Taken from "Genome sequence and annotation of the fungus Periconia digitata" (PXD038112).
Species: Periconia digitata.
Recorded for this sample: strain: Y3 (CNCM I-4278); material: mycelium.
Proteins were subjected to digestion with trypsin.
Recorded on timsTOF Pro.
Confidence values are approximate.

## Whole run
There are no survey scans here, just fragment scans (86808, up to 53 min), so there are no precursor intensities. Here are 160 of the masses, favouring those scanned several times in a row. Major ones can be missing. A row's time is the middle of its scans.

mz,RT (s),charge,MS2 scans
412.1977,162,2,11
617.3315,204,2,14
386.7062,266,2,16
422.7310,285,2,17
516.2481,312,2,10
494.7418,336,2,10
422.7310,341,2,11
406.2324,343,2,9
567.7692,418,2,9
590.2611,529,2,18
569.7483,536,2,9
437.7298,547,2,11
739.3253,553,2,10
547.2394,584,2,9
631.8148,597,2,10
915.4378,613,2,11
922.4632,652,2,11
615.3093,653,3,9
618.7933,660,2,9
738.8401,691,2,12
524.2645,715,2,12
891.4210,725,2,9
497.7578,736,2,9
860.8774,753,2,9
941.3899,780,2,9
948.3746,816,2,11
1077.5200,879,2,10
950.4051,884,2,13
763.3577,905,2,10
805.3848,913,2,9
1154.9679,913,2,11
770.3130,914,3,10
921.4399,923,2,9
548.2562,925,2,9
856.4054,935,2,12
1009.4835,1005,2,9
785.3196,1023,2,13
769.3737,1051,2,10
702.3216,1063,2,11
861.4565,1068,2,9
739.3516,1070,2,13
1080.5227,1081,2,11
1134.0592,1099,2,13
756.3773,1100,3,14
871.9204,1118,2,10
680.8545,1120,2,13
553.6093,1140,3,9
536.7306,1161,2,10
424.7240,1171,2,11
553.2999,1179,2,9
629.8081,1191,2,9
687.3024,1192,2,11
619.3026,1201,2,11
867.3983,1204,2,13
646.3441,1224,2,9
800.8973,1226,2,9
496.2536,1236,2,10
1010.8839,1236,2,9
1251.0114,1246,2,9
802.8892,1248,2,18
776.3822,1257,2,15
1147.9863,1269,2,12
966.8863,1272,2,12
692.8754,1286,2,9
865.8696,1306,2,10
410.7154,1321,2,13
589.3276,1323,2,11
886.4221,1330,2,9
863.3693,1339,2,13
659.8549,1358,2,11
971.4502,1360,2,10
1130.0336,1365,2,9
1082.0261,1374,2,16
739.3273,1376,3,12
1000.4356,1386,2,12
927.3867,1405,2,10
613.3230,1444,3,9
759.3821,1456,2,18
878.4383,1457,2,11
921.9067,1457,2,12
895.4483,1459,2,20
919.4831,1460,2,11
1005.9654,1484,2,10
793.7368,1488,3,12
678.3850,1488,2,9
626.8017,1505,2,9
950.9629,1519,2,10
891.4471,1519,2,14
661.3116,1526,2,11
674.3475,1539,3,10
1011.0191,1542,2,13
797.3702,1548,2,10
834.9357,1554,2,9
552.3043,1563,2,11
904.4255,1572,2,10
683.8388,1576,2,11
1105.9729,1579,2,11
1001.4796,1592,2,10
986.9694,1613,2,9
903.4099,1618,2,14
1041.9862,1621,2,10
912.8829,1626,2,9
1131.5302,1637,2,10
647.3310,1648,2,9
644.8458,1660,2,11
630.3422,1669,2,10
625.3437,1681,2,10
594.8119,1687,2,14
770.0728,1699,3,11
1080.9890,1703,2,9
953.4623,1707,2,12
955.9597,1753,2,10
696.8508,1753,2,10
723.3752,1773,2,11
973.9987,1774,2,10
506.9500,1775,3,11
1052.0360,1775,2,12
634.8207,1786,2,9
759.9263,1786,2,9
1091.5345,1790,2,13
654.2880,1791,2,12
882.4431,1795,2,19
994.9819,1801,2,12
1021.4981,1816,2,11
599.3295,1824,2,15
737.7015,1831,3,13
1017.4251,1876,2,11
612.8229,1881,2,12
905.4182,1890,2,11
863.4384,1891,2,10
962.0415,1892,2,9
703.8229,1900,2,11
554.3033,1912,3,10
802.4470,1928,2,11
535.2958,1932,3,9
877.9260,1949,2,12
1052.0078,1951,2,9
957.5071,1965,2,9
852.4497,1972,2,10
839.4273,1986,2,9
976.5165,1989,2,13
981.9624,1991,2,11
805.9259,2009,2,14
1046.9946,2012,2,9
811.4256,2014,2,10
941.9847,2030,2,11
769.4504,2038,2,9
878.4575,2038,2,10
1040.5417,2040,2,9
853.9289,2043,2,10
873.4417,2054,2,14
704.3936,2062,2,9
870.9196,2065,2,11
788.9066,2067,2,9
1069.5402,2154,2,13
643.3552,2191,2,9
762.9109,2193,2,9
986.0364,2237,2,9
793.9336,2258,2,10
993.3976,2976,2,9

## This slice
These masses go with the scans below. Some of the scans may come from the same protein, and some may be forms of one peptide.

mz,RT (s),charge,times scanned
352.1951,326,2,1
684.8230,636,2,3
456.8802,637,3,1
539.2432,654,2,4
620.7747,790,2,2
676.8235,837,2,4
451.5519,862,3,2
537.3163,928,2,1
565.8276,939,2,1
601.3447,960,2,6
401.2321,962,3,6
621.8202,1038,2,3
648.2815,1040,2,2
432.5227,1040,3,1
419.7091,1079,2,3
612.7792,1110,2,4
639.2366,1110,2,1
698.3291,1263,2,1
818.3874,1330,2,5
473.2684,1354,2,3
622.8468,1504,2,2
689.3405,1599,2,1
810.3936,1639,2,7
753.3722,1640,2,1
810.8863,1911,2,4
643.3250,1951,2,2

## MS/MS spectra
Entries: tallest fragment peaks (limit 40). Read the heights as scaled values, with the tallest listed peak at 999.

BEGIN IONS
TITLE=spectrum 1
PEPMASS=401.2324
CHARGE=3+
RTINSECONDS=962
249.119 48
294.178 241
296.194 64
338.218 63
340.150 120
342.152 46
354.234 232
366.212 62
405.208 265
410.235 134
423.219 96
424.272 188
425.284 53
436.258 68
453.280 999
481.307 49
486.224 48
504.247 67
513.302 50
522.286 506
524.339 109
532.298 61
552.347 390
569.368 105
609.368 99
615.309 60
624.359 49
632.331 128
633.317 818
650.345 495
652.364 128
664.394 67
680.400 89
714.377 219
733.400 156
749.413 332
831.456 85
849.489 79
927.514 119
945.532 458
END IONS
Marked peaks:
y2 +FK	294.178
y3 +E	423.219
y4 +V	522.286
y5 +Q	650.345
y6 +V	749.413
y8 +PV	945.532
b5	453.280
b6 +V	552.347
b7 +Q	680.400
y3-18	405.208
y5-18	632.331
y5-17	633.317
y7-17	831.456
y8-18	927.514
b5-17	436.258
a5	425.284
internal-PVV	296.194
internal-PVVQVE	652.364
Candidate sequences:
1. AGKPVVQVEFK	firm

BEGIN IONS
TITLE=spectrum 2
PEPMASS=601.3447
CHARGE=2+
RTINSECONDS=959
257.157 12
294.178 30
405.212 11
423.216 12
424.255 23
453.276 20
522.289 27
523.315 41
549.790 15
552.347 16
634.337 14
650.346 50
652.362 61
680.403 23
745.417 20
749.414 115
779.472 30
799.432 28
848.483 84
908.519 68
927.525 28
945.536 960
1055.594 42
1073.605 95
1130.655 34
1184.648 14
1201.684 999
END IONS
Same neutral mass as scan 1, at another charge and at about the same time. Recurring here: that scan's b6, b7, y2, y3, y4, y5, y6 and y8.
Marked peaks:
y2 +FK	294.178
y3 +E	423.216
y4 +V	522.289
y5 +Q	650.346
y6 +V	749.414
y7 +V	848.483
y8 +P	945.536
y10 +GK	1130.655
b3 +AGK	257.157
b5 +PV	453.276
b6 +V	552.347
b7 +Q	680.403
b8 +V	779.472
b9 +E	908.519
b10 +F	1055.594
y3-18	405.212
y8-18	927.525
p	1201.684
internal-PVVQ	424.255
internal-PVVQVE	652.362
Candidate sequences:
1. AGKPVVQVEFK	firm

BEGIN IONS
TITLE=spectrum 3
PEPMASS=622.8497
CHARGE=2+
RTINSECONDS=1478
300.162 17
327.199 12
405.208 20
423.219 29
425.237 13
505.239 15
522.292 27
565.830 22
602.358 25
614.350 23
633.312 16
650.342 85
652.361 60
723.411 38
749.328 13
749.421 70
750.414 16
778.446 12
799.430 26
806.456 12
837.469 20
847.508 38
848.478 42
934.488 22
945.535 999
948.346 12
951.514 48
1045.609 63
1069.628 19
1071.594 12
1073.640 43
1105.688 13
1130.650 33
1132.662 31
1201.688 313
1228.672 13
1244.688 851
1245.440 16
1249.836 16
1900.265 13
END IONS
Against scan 1, the neutral mass is about 43.01 Da heavier. The peaks in common include scan 1's y3, y4, y5, y6 and y8. Moved by the same mass: scan 1's b7 to 723.411.
Marked peaks:
y3 +EFK	423.219
y4 +V	522.292
y5 +Q	650.342
y6 +V	749.421
y7 +V	848.478
y8 +P	945.535
y9 +K	1073.640
y10 +G	1130.650
y10^2+	565.830
b3 +[+43.0058]-AGK	300.162
b7	723.411
b9 +VE	951.514
y3-18	405.208
y5-17	633.312
b9-17	934.488
p-17^2+	614.350
p	1244.688
internal-VVQ	327.199
internal-PVVQVE	652.361
Candidate sequences:
1. [+43.0058]-AGKPVVQVEFK	good

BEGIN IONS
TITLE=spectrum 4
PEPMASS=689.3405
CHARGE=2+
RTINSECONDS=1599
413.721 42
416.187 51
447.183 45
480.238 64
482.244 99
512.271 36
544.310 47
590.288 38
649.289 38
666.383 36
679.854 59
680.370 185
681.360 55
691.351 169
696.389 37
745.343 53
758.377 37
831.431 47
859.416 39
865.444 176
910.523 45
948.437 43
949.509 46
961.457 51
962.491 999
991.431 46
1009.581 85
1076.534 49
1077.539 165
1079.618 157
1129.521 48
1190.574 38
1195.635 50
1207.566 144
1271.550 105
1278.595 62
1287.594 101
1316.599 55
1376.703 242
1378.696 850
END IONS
Marked peaks:
y4	480.238
y6 +TV	680.370
y8 +AN	865.444
y9 +P	962.491
y10 +N	1076.534
y11 +M	1207.566
y12 +A	1278.595
y11-17	1190.574
Candidate sequences:
1. VAMNPANTVFDAK	firm

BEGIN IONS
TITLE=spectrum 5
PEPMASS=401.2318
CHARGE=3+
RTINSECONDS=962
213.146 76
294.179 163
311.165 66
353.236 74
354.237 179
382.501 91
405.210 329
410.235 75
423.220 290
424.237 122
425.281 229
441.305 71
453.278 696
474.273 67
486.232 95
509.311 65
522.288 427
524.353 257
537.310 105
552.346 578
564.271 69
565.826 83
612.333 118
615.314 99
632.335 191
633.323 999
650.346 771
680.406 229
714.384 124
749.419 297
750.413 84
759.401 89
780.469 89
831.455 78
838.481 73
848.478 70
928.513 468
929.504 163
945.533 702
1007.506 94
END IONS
Same neutral mass as scan 2, in a different charge state and at about the same time. Shared peaks include that scan's b7, y2, y3, y4, y5, y6, y7 and y8.
Marked peaks:
y2 +FK	294.179
y3 +E	423.220
y4 +V	522.288
y5 +Q	650.346
y6 +V	749.419
y7 +V	848.478
y8 +P	945.533
y10^2+ +GK	565.826
b5	453.278
b6 +V	552.346
b7 +Q	680.406
y3-18	405.210
y5-18	632.335
y5-17	633.323
y7-17	831.455
y8-17	928.513
a5	425.281
a6	524.353
Candidate sequences:
1. AGKPVVQVEFK	firm

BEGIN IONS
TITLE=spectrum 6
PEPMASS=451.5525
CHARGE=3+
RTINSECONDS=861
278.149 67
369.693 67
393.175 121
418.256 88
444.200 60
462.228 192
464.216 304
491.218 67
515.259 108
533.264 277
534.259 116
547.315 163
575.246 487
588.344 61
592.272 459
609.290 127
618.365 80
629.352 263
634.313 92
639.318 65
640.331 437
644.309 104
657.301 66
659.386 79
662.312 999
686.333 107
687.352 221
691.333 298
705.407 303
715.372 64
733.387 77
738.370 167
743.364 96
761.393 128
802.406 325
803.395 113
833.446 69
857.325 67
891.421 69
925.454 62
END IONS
Marked peaks:
y2 +MK	278.149
y3 +D	393.175
y4 +A	464.216
y5 +Q	592.272
y6 +V	691.333
y8 +AE	891.421
b4	462.228
b5 +A	533.264
b6 +E	662.312
b7 +V	761.393
y5-17	575.246
b5-18	515.259
b6-18	644.309
b7-18	743.364
a6	634.313
Candidate sequences:
1. KFADAEVQADMK	firm

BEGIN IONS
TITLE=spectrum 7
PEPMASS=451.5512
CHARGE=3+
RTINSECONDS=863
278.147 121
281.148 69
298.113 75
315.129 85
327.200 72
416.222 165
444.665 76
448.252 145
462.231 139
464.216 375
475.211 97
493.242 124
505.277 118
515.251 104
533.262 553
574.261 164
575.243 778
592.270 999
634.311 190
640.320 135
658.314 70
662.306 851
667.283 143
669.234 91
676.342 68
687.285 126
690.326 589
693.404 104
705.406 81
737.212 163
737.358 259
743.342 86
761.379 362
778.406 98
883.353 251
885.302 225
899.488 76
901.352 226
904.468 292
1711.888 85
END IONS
The same precursor as scan 6 and at about the same time. Recurring here: scan 6's b4, b5, b6, b7, y2, y4 and y5.
Marked peaks:
y2 +MK	278.147
y4 +AD	464.216
y5 +Q	592.270
b4	462.231
b5 +A	533.262
b6 +E	662.306
b7 +V	761.379
y5-18	574.261
y5-17	575.243
b5-18	515.251
a6	634.311
internal-QAD	315.129
Candidate sequences:
1. KFADAEVQADMK	good

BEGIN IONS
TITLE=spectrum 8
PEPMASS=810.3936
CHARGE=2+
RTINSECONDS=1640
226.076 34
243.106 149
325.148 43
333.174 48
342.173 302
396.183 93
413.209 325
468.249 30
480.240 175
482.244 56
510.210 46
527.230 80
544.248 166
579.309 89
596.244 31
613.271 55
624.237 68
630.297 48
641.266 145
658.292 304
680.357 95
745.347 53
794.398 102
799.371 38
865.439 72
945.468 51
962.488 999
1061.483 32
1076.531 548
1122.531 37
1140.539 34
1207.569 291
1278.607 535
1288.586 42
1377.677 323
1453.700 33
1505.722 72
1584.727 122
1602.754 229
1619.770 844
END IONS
Relative to scan 4, this peptide measures about 242.11 Da heavier. Shared peaks include scan 4's y4, y6, y8, y9, y10, y11 and y12.
Marked peaks:
y3 +DAK	333.174
y4 +F	480.240
y5 +V	579.309
y6 +T	680.357
y7 +N	794.398
y8 +A	865.439
y9 +P	962.488
y10 +N	1076.531
y11 +M	1207.569
y12 +A	1278.607
y13 +V	1377.677
y14 +Q	1505.722
b2 +NQ	243.106
b3 +V	342.173
b4 +A	413.209
b5 +M	544.248
b6 +N	658.292
b11	1140.539
y9-17	945.468
b2-17	226.076
b3-17	325.148
b4-17	396.183
b5-17	527.230
b6-17	641.266
b11-18	1122.531
a6	630.297
p	1619.770
Candidate sequences:
1. NQVAMNPANTVFDAK	firm

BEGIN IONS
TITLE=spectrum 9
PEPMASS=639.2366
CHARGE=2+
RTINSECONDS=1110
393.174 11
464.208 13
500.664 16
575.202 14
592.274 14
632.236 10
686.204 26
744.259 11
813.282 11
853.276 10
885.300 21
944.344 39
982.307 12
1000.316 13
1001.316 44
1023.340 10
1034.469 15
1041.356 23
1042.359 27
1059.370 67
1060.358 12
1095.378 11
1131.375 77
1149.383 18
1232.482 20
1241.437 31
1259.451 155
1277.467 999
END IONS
Against scan 6, this peptide measures about 75.18 Da lighter. The peaks in common include that scan's y3 and y5. Moved by the same mass: that scan's b7 to 686.204 (b6 here).
Marked peaks:
y3 +DMK	393.174
y5 +QA	592.274
y8 +AE[+52.9115]V	944.344
y9 +D	1059.370
b6	686.204
b8 +QA	885.300
b9 +D	1000.316
b10 +M	1131.375
y9-18	1041.356
y9-17	1042.359
b9-18	982.307
Candidate sequences:
1. FADAEVQADMK and an iron(III) ion in place of three protons (+52.911 Da), position not fixed by the fragments	good

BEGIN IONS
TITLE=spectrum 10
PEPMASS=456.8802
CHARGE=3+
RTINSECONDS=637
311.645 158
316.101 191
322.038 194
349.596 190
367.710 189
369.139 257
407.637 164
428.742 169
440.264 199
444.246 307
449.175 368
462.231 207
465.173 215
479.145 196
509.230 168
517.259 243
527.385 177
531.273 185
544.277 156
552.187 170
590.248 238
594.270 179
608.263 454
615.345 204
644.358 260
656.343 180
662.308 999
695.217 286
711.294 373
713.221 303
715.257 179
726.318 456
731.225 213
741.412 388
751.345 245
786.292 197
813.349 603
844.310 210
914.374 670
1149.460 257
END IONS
Compared with scan 6, this peptide measures about 15.98 Da heavier. The peaks in common include that scan's b4 and b6. Moved by the same mass: scan 6's y5 to 608.263.
Marked peaks:
y5	608.263
b4	462.231
b6 +AE	662.308
Candidate sequences:
1. KFADAEVQADM[+15.9949]K	good

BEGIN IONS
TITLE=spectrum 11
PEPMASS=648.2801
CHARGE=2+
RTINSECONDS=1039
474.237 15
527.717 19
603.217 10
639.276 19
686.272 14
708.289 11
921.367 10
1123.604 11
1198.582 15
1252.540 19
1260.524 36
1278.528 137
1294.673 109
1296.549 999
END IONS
Marked peaks:
y4	474.237
p-18^2+	639.276
Candidate sequences:
1. IEIIANDQGNR with an iron(III) ion in place of three protons (+52.911 Da); the site is not settled	tentative

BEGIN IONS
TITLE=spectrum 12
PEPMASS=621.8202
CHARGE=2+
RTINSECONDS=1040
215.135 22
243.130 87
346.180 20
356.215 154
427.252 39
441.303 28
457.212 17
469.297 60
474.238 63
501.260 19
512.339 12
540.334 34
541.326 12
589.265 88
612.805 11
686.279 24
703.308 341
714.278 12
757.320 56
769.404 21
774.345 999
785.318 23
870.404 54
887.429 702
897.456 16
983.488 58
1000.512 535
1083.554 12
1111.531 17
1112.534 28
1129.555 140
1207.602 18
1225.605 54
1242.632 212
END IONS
Marked peaks:
y3 +GNR	346.180
y4 +Q	474.238
y5 +D	589.265
y6 +N	703.308
y7 +A	774.345
y8 +I	887.429
y9 +I	1000.512
y10 +E	1129.555
b2 +IE	243.130
b3 +I	356.215
b4 +I	469.297
b5 +A	540.334
b7 +ND	769.404
b8 +Q	897.456
y4-17	457.212
y6-17	686.279
y7-17	757.320
y8-17	870.404
y9-17	983.488
y10-18	1111.531
y10-17	1112.534
a2	215.135
a4	441.303
a5	512.339
p	1242.632
internal-EIIA	427.252
Candidate sequences:
1. IEIIANDQGNR	firm

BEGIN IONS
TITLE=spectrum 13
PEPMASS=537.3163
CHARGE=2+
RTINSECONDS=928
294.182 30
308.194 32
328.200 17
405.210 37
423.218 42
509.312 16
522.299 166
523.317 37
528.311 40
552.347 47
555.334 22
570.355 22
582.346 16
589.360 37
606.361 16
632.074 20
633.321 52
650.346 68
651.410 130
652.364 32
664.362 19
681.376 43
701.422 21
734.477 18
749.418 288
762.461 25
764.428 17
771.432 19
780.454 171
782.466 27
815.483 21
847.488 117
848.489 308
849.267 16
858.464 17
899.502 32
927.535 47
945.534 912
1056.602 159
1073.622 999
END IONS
Compared with scan 5, this peptide measures about 128.06 Da lighter. The peaks in common include scan 5's y2, y3, y4, y5, y6, y7 and y8. Shifted by that mass: that scan's b7 to 552.347 (b5 here).
Marked peaks:
y2 +FK	294.182
y3 +E	423.218
y4 +V	522.299
y5 +Q	650.346
y6 +V	749.418
y7 +V	848.489
y8 +P	945.534
b5	552.347
b6 +V	651.410
b7 +E	780.454
b8 +F	927.535
y3-18	405.210
y5-17	633.321
b3-17	308.194
b7-18	762.461
p-18^2+	528.311
p	1073.622
internal-PVVQV	523.317
internal-PVVQVE	652.364
Candidate sequences:
1. KPVVQVEFK	firm

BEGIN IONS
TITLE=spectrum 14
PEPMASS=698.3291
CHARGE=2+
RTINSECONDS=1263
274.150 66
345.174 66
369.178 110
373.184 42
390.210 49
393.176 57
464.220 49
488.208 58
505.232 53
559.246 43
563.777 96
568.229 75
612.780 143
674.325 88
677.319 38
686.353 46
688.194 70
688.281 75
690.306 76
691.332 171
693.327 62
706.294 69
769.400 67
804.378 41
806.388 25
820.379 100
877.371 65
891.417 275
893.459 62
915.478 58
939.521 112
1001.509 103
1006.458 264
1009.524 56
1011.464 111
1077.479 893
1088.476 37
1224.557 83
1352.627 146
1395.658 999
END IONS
Relative to scan 6, the neutral mass is about 43.01 Da heavier. Recurring here: scan 6's y3, y4, y6 and y8. Shifted by that mass: scan 6's b4 to 505.232.
Marked peaks:
y3 +DMK	393.176
y4 +A	464.220
y6 +VQ	691.332
y7 +E	820.379
y8 +A	891.417
y9 +D	1006.458
y10 +A	1077.479
y11 +F	1224.557
y11^2+	612.780
b3 +[+43.0058]-KFA	390.210
b4 +D	505.232
b7 +AEV	804.378
y6-17	674.325
b3-17	373.184
b4-17	488.208
b5-17	559.246
b6-17	688.281
Candidate sequences:
1. [+43.0058]-KFADAEVQADMK	good

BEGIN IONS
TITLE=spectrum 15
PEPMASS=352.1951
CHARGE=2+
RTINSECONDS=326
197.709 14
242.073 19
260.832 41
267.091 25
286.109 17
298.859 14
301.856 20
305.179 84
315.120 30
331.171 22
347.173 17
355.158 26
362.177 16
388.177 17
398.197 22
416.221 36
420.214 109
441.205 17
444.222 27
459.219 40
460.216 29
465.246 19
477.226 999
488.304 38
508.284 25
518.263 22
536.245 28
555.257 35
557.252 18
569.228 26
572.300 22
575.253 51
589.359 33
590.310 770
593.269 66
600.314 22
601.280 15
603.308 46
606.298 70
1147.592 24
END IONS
Marked peaks:
y3 +SAK	305.179
y4 +D	420.214
y5 +G	477.226
y6 +I	590.310
y5-18	459.219
y6-18	572.300
Candidate sequences:
1. LIGDSAK	fair

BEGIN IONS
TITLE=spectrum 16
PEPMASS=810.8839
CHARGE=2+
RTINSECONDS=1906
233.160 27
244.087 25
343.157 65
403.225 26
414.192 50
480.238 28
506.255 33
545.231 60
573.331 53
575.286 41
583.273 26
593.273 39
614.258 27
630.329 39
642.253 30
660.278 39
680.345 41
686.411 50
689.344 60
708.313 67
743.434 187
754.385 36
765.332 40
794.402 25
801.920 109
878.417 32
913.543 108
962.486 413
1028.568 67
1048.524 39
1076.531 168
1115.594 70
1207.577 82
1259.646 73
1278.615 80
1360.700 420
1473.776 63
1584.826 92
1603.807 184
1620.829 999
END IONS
Relative to scan 8, the neutral mass is about 0.98 Da heavier. Recurring here: scan 8's y4, y7, y9, y10, y11 and y12. Moved by the same mass: that scan's b2 to 244.087, b3 to 343.157, b4 to 414.192, b5 to 545.231.
Marked peaks:
y4	480.238
y7 +NTV	794.402
y9 +PA	962.486
y10 +N	1076.531
y11 +M	1207.577
y12 +A	1278.615
y13^2+ +V	689.344
b2 +N[+0.9840]Q	244.087
b3 +V	343.157
b4 +A	414.192
b5 +M	545.231
y13-18^2+	680.345
b6-17	642.253
Candidate sequences:
1. N[+0.9840]QVAMNPANTVFDAK	fair
2. NQ[+0.9840]VAMNPANTVFDAK	speculative
The peaks do not settle the modification site.

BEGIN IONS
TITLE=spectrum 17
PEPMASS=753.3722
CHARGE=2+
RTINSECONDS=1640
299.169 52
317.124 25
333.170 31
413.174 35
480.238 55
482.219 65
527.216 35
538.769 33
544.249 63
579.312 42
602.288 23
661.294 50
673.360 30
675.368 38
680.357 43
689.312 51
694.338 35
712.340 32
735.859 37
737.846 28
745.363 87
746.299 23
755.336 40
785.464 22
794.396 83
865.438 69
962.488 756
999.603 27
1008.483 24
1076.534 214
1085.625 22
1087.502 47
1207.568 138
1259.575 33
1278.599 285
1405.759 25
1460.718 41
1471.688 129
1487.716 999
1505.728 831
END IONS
Relative to scan 8, the neutral mass is about 114.04 Da lighter. Shared peaks include scan 8's y5, y6, y7, y8, y9, y10, y11 and y12. Shifted by that mass: that scan's b4 to 299.169 (b3 here), b6 to 544.249 (b5 here).
Marked peaks:
y3 +DAK	333.170
y4 +F	480.238
y5 +V	579.312
y6 +T	680.357
y7 +N	794.396
y8 +A	865.438
y9 +P	962.488
y10 +N	1076.534
y10^2+	538.769
y11 +M	1207.568
y12 +A	1278.599
b3 +QVA	299.169
b5 +MN	544.249
b7 +PA	712.340
b5-17	527.216
b7-18	694.338
b10-18	1008.483
p	1505.728
internal-AMN	317.124
Candidate sequences:
1. QVAMNPANTVFDAK	firm

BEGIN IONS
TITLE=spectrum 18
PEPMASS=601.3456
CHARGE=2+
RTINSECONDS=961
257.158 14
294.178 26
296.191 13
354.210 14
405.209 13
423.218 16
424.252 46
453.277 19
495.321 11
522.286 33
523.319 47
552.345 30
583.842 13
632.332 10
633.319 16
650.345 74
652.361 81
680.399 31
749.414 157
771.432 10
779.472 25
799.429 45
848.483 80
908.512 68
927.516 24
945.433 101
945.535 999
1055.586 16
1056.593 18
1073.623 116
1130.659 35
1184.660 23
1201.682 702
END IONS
Same neutral mass as scan 1, in a different charge state and at about the same time. The peaks in common include scan 1's b6, b7, y2, y3, y4, y5, y6 and y8.
Marked peaks:
y2 +FK	294.178
y3 +E	423.218
y4 +V	522.286
y5 +Q	650.345
y6 +V	749.414
y7 +V	848.483
y8 +P	945.535
y9 +K	1073.623
y10 +G	1130.659
b3 +AGK	257.158
b4 +P	354.210
b5 +V	453.277
b6 +V	552.345
b7 +Q	680.399
b8 +V	779.472
b9 +E	908.512
b10 +F	1055.586
y3-18	405.209
y5-18	632.332
y5-17	633.319
y8-18	927.516
y9-17	1056.593
p	1201.682
internal-PVVQ	424.252
internal-PVVQV	523.319
internal-PVVQVE	652.361
Candidate sequences:
1. AGKPVVQVEFK	firm

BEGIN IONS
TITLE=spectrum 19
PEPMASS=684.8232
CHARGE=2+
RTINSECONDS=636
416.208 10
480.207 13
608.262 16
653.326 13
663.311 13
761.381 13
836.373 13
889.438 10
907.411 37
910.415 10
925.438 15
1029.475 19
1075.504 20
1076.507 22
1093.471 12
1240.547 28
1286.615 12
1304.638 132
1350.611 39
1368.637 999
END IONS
Relative to scan 6, the neutral mass is about 16.00 Da heavier. The peaks in common include that scan's b7. Moved by the same mass: that scan's y4 to 480.207, y5 to 608.262, y8 to 907.411.
Marked peaks:
y4	480.207
y5 +Q	608.262
y7 +EV	836.373
y8 +A	907.411
y10 +AD	1093.471
y11 +F	1240.547
b7	761.381
b8 +Q	889.438
b10 +AD	1075.504
y4-64	416.208
y10-64	1029.475
p	1368.637
b10 13C	1076.507
Candidate sequences:
1. KFADAEVQADM[+15.9949]K	good

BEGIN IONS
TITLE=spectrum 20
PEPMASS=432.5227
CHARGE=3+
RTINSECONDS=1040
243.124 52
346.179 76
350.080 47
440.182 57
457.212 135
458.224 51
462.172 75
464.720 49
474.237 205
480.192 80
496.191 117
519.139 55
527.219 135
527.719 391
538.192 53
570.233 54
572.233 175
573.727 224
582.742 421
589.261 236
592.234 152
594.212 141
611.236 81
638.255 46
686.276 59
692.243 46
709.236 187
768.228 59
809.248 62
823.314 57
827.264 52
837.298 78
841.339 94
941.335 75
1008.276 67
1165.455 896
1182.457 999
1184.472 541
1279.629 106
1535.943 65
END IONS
Relative to scan 12, the neutral mass is about 52.92 Da heavier. Shared peaks include that scan's y3 and y4. Shifted by that mass: that scan's y7 to 827.264, y10 to 1182.457.
Marked peaks:
y3 +GNR	346.179
y4 +Q	474.237
y7 +AND[+52.9115]	827.264
y9^2+ +II	527.219
y10 +E	1182.457
y4-17	457.212
y7-18	809.248
Candidate sequences:
1. IEIIANDQGNR with an iron(III) ion in place of three protons (+52.911 Da); the site is not settled	good

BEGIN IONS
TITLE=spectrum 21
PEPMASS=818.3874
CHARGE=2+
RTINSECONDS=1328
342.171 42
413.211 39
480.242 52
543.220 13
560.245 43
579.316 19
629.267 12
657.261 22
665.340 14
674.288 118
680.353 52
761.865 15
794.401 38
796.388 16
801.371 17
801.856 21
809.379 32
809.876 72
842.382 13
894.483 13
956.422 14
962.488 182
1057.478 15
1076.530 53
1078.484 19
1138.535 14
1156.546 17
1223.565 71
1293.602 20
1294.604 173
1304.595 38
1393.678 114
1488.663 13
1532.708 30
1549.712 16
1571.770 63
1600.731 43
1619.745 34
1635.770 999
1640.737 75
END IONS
Compared with scan 8, the neutral mass is about 15.99 Da heavier. Shared peaks include that scan's b3, b4, y4, y5, y6, y7, y9 and y10. Shifted by that mass: scan 8's b5 to 560.245, b6 to 674.288, b11 to 1156.546, y11 to 1223.565, y12 to 1294.604.
Marked peaks:
y4	480.242
y5 +V	579.316
y6 +T	680.353
y7 +N	794.401
y9 +PA	962.488
y10 +N	1076.530
y11 +M[+15.9949]	1223.565
y12 +A	1294.604
y13 +V	1393.678
b3 +NQV	342.171
b4 +A	413.211
b5 +M[+15.9949]	560.245
b6 +N	674.288
b8 +PA	842.382
b9 +N	956.422
b10 +T	1057.478
b11 +V	1156.546
b5-17	543.220
b6-17	657.261
b11-18	1138.535
p-18^2+	809.379
p-17^2+	809.876
p	1635.770
Candidate sequences:
1. NQVAM[+15.9949]NPANTVFDAK	firm

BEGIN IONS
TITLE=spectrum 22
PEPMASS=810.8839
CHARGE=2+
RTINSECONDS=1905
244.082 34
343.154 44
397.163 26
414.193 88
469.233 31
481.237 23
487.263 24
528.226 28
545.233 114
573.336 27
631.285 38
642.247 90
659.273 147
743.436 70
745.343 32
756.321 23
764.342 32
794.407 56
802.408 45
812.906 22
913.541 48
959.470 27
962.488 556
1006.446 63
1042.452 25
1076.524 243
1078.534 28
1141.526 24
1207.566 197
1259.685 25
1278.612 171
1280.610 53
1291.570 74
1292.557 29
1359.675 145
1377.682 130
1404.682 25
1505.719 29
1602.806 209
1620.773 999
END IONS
Compared with scan 8, this peptide measures about 0.98 Da heavier. Shared peaks include that scan's y7, y9, y10, y11, y12, y13 and y14. Moved by the same mass: scan 8's b3 to 343.154, b4 to 414.193, b5 to 545.233, b6 to 659.273, b11 to 1141.526.
Marked peaks:
y7	794.407
y9 +PA	962.488
y10 +N	1076.524
y11 +M	1207.566
y12 +A	1278.612
y13 +V	1377.682
y14 +Q	1505.719
b3 +N[+0.9840]QV	343.154
b4 +A	414.193
b5 +M	545.233
b6 +N	659.273
b7 +P	756.321
b10 +ANT	1042.452
b11 +V	1141.526
y12-17^2+	631.285
y13-18	1359.675
b4-17	397.163
b6-17	642.247
Candidate sequences:
1. N[+0.9840]QVAMNPANTVFDAK	good
2. NQ[+0.9840]VAMNPANTVFDAK	speculative
The peaks do not settle the modification site.

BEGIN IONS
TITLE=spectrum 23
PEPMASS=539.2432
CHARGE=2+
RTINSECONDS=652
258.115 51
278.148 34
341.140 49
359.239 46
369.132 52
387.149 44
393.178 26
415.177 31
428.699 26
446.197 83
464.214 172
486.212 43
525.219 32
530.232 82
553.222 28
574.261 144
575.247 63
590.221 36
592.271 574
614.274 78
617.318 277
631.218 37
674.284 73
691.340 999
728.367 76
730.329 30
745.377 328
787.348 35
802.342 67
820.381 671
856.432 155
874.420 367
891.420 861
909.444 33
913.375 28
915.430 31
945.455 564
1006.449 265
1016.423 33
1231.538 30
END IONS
Against scan 7, this peptide measures about 275.16 Da lighter. Recurring here: that scan's y2, y4 and y5. Shifted by that mass: that scan's b6 to 387.149 (b4 here), b7 to 486.212 (b5 here).
Marked peaks:
y2 +MK	278.148
y3 +D	393.178
y4 +A	464.214
y5 +Q	592.271
y6 +V	691.340
y7 +E	820.381
y8 +A	891.420
y9 +D	1006.449
b4	387.149
b5 +V	486.212
b6 +Q	614.274
y5-18	574.261
y5-17	575.247
internal-DAEV	415.177
Candidate sequences:
1. ADAEVQADMK	firm

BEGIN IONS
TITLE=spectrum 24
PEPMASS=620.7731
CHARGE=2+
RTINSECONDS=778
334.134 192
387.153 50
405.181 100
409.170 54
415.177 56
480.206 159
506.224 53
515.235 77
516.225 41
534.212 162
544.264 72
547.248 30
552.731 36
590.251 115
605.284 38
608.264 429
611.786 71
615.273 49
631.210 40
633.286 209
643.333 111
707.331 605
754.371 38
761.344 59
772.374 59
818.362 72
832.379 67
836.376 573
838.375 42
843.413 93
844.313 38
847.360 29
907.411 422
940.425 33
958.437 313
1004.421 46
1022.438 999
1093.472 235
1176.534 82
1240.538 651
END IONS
Relative to scan 19, this peptide measures about 128.10 Da lighter. The peaks in common include scan 19's y4, y5, y7, y8 and y10. Shifted by that mass: scan 19's b7 to 633.286 (b6 here), b8 to 761.344 (b7 here).
Marked peaks:
y3 +DM[+15.9949]K	409.170
y4 +A	480.206
y5 +Q	608.264
y6 +V	707.331
y7 +E	836.376
y8 +A	907.411
y9 +D	1022.438
y10 +A	1093.472
y10^2+	547.248
b3 +FAD	334.134
b4 +A	405.181
b5 +E	534.212
b6 +V	633.286
b7 +Q	761.344
b8 +A	832.379
y5-64	544.264
y5-18	590.251
y6-64	643.333
y7-64	772.374
y7-18	818.362
y8-64	843.413
y9-64	958.437
y9-18	1004.421
b6-18	615.273
a5	506.224
a6	605.284
p	1240.538
internal-DAEV	415.177
Candidate sequences:
1. FADAEVQADM[+15.9949]K	firm

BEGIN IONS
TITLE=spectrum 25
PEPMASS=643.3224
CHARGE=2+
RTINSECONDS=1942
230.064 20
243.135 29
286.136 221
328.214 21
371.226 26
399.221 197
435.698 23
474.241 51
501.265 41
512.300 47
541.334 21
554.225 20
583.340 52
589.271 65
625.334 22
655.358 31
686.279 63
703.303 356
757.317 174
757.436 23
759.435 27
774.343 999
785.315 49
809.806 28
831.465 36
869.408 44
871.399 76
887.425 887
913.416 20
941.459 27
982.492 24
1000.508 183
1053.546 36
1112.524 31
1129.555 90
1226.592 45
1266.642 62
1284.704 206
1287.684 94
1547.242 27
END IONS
Compared with scan 12, the neutral mass is about 43.00 Da heavier. Shared peaks include scan 12's y4, y5, y6, y7, y8, y9 and y10. Moved by the same mass: scan 12's b2 to 286.136, b3 to 399.221, b4 to 512.300, b5 to 583.340.
Marked peaks:
y4	474.241
y5 +D	589.271
y6 +N	703.303
y7 +A	774.343
y8 +I	887.425
y9 +I	1000.508
y10 +E	1129.555
b2 +[+43.0058]-IE	286.136
b3 +I	399.221
b4 +I	512.300
b5 +A	583.340
y6-17	686.279
y7-17	757.317
y8-18	869.408
y8-17^2+	435.698
y9-18	982.492
y10-17	1112.524
a3	371.226
Candidate sequences:
1. [+43.0058]-IEIIANDQGNR	good

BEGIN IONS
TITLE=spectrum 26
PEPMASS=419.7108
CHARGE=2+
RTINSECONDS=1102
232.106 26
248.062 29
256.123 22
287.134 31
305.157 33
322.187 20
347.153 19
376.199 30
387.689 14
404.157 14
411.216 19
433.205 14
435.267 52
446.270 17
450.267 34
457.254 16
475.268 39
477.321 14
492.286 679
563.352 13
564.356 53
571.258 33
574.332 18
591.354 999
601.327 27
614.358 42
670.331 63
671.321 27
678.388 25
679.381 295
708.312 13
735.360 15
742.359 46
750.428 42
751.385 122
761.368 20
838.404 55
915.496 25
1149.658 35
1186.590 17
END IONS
Marked peaks:
y2 +FR	322.187
y3 +I	435.267
y4 +G	492.286
y5 +V	591.354
y6 +C[+57.0215]	751.385
y6^2+	376.199
b4	404.157
y2-17	305.157
y4-17	475.268
y5-17	574.332
Candidate sequences:
1. SC[+57.0215]VGIFR	firm

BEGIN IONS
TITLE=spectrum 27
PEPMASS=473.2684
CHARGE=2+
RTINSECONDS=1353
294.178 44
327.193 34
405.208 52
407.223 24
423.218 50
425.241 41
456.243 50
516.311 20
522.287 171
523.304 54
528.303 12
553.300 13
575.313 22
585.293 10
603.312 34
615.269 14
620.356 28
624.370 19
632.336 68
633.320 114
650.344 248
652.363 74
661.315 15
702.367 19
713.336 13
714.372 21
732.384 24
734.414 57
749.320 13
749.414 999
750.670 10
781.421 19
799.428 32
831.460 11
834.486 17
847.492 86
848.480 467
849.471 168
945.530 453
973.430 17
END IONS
Compared with scan 13, the neutral mass is about 128.10 Da lighter. Shared peaks include scan 13's y2, y3, y4, y5, y6 and y7. Moved by the same mass: that scan's b7 to 652.363 (b6 here), b8 to 799.428 (b7 here).
Marked peaks:
y2 +FK	294.178
y3 +E	423.218
y4 +V	522.287
y5 +Q	650.344
y6 +V	749.414
y7 +V	848.480
b6	652.363
b7 +F	799.428
y3-18	405.208
y5-18	632.336
y5-17	633.320
y6-17	732.384
y7-17	831.460
b4-17	407.223
b7-18	781.421
a6	624.370
p	945.530
internal-VQVE	456.243
Candidate sequences:
1. PVVQVEFK	firm

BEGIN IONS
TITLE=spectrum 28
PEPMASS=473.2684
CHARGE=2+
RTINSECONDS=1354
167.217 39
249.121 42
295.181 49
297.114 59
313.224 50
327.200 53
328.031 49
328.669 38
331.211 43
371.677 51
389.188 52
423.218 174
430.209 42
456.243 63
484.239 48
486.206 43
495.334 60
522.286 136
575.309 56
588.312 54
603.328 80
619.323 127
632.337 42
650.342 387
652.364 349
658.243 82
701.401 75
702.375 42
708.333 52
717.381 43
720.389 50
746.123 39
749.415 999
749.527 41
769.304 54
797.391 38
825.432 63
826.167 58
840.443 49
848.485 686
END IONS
The same precursor as scan 27 and at about the same time. Shared peaks include scan 27's b6, y3, y4, y5, y6 and y7.
Marked peaks:
y3 +EFK	423.218
y4 +V	522.286
y5 +Q	650.342
y6 +V	749.415
y7 +V	848.485
b6	652.364
y5-18	632.337
internal-VVQ	327.200
internal-VQVE	456.243
Candidate sequences:
1. PVVQVEFK	firm

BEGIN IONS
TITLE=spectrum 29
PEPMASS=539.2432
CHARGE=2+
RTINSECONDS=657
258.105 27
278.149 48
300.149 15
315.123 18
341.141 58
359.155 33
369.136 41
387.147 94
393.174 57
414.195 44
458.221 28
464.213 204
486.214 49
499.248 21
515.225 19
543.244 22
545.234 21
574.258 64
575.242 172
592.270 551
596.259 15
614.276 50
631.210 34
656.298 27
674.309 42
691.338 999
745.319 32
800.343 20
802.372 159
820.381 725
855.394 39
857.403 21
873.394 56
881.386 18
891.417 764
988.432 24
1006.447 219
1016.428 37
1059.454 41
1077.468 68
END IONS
Same precursor as scan 23 and at about the same time. Recurring here: that scan's y2, y3, y4, y5, y6, y7, y8 and y9.
Marked peaks:
y2 +MK	278.149
y3 +D	393.174
y4 +A	464.213
y5 +Q	592.270
y6 +V	691.338
y7 +E	820.381
y8 +A	891.417
y9 +D	1006.447
b3 +ADA	258.105
b4 +E	387.147
b5 +V	486.214
b6 +Q	614.276
b8 +AD	800.343
y5-18	574.258
y5-17	575.242
y6-17	674.309
y7-18	802.372
y8-18	873.394
y9-18	988.432
b4-18	369.136
b6-18	596.259
a4	359.155
a5	458.221
internal-VQAD	414.195
Candidate sequences:
1. ADAEVQADMK	firm

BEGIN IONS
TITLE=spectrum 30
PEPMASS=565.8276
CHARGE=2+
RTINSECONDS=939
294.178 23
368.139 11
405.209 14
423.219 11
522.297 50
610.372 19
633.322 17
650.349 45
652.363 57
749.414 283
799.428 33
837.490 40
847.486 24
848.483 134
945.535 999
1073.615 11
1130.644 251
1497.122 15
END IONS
Against scan 13, the neutral mass is about 57.02 Da heavier. Recurring here: that scan's y2, y3, y4, y5, y6, y7 and y8. Moved by the same mass: scan 13's b7 to 837.490 (b8 here).
Marked peaks:
y2 +FK	294.178
y3 +E	423.219
y4 +V	522.297
y5 +Q	650.349
y6 +V	749.414
y7 +V	848.483
y8 +P	945.535
y9 +K	1073.615
b8	837.490
y3-18	405.209
y5-17	633.322
p	1130.644
internal-PVVQVE	652.363
Candidate sequences:
1. GKPVVQVEFK	firm

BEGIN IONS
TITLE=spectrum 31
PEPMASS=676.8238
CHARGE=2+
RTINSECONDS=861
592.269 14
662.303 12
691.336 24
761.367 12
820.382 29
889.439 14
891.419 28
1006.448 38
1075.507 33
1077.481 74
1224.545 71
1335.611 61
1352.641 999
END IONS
Same neutral mass as scan 7, at another charge and at about the same time. The peaks in common include scan 7's b6, b7 and y5.
Marked peaks:
y5	592.269
y6 +V	691.336
y7 +E	820.382
y8 +A	891.419
y9 +D	1006.448
y10 +A	1077.481
y11 +F	1224.545
b6	662.303
b7 +V	761.367
b8 +Q	889.439
b10 +AD	1075.507
p	1352.641
Candidate sequences:
1. KFADAEVQADMK	firm

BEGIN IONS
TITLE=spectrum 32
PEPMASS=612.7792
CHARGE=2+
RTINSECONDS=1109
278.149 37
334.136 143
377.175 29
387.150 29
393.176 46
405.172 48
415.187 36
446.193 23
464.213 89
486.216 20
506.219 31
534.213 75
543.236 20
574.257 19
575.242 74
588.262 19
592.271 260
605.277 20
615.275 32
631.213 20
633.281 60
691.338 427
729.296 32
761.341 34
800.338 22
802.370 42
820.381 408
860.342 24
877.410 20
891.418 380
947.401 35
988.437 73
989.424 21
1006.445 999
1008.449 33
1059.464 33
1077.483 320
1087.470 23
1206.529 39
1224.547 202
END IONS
Compared with scan 24, this peptide measures about 15.99 Da lighter. The peaks in common include that scan's b3, b4, b5, b6 and b7. Moved by the same mass: that scan's y3 to 393.176, y4 to 464.213, y5 to 592.271, y6 to 691.338, y7 to 820.381.
Marked peaks:
y2 +MK	278.149
y3 +D	393.176
y4 +A	464.213
y5 +Q	592.271
y6 +V	691.338
y7 +E	820.381
y8 +A	891.418
y9 +D	1006.445
y10 +A	1077.483
b3 +FAD	334.136
b4 +A	405.172
b5 +E	534.213
b6 +V	633.281
b7 +Q	761.341
b9 +AD	947.401
y5-18	574.257
y5-17	575.242
y7-18	802.370
y9-18	988.437
y9-17	989.424
y10-18	1059.464
b6-18	615.275
a5	506.219
p	1224.547
internal-ADAE	387.150
Candidate sequences:
1. FADAEVQADMK	firm

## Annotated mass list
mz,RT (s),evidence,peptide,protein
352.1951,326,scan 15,LIGDSAK (uncertain),"Heat shock protein 70 (A0A9W4XRU6), if the peptide is right"
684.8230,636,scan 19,KFADAEVQADM[+15.9949]K,Heat shock protein 70 (A0A9W4XRU6)
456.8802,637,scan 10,KFADAEVQADM[+15.9949]K,Heat shock protein 70 (A0A9W4XRU6)
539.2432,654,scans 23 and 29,ADAEVQADMK,Heat shock protein 70 (A0A9W4XRU6)
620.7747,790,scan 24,FADAEVQADM[+15.9949]K,Heat shock protein 70 (A0A9W4XRU6)
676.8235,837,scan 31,KFADAEVQADMK,Heat shock protein 70 (A0A9W4XRU6)
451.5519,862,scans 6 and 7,KFADAEVQADMK,Heat shock protein 70 (A0A9W4XRU6)
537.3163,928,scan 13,KPVVQVEFK,Heat shock protein 70 (A0A9W4XRU6)
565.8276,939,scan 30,GKPVVQVEFK,Heat shock protein 70 (A0A9W4XRU6)
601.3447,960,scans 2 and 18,AGKPVVQVEFK,Heat shock protein 70 (A0A9W4XRU6)
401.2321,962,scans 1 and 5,AGKPVVQVEFK,Heat shock protein 70 (A0A9W4XRU6)
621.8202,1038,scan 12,IEIIANDQGNR,Heat shock protein 70 (A0A9W4XRU6)
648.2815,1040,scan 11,"IEIIANDQGNR, carrying an iron(III) ion in place of three protons (+52.911 Da) at an undetermined site (only a guess)","Heat shock protein 70 (A0A9W4XRU6), if the peptide is right"
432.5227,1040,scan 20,IEIIANDQGNR with an iron(III) ion in place of three protons (+52.911 Da) (unlocalised),Heat shock protein 70 (A0A9W4XRU6)
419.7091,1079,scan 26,SC[+57.0215]VGIFR,Heat shock protein 70 (A0A9W4XRU6)
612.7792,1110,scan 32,FADAEVQADMK,Heat shock protein 70 (A0A9W4XRU6)
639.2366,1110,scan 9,"FADAEVQADMK plus an iron(III) ion in place of three protons (+52.911 Da), site not determined",Heat shock protein 70 (A0A9W4XRU6)
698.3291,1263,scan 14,[+43.0058]-KFADAEVQADMK,Heat shock protein 70 (A0A9W4XRU6)
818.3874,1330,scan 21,NQVAM[+15.9949]NPANTVFDAK,Heat shock protein 70 (A0A9W4XRU6)
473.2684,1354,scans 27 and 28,PVVQVEFK,Heat shock protein 70 (A0A9W4XRU6)
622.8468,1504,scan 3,[+43.0058]-AGKPVVQVEFK,Heat shock protein 70 (A0A9W4XRU6)
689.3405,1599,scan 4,VAMNPANTVFDAK,Heat shock protein 70 (A0A9W4XRU6)
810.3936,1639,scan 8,NQVAMNPANTVFDAK,Heat shock protein 70 (A0A9W4XRU6)
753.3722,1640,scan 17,QVAMNPANTVFDAK,Heat shock protein 70 (A0A9W4XRU6)
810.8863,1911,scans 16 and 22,N[+0.9840]QVAMNPANTVFDAK (site uncertain),Heat shock protein 70 (A0A9W4XRU6)
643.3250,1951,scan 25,[+43.0058]-IEIIANDQGNR,Heat shock protein 70 (A0A9W4XRU6)

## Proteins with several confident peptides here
- Scans 1, 2, 3, 4, 5, 6, 7, 8, 9, 10, 12, 13, 14, 16, 17, 18, 19, 20, 21, 22, 23, 24, 25, 26, 27, 28, 29, 30, 31 and 32: 12 peptides of Heat shock protein 70 (PDIGIT_LOCUS3499, A0A9W4XRU6). These scans cover residues 14-20, 24-34, 55-69, 75-86 and 96-106 of its 651 residues. Scans 11 and 15 may belong here too.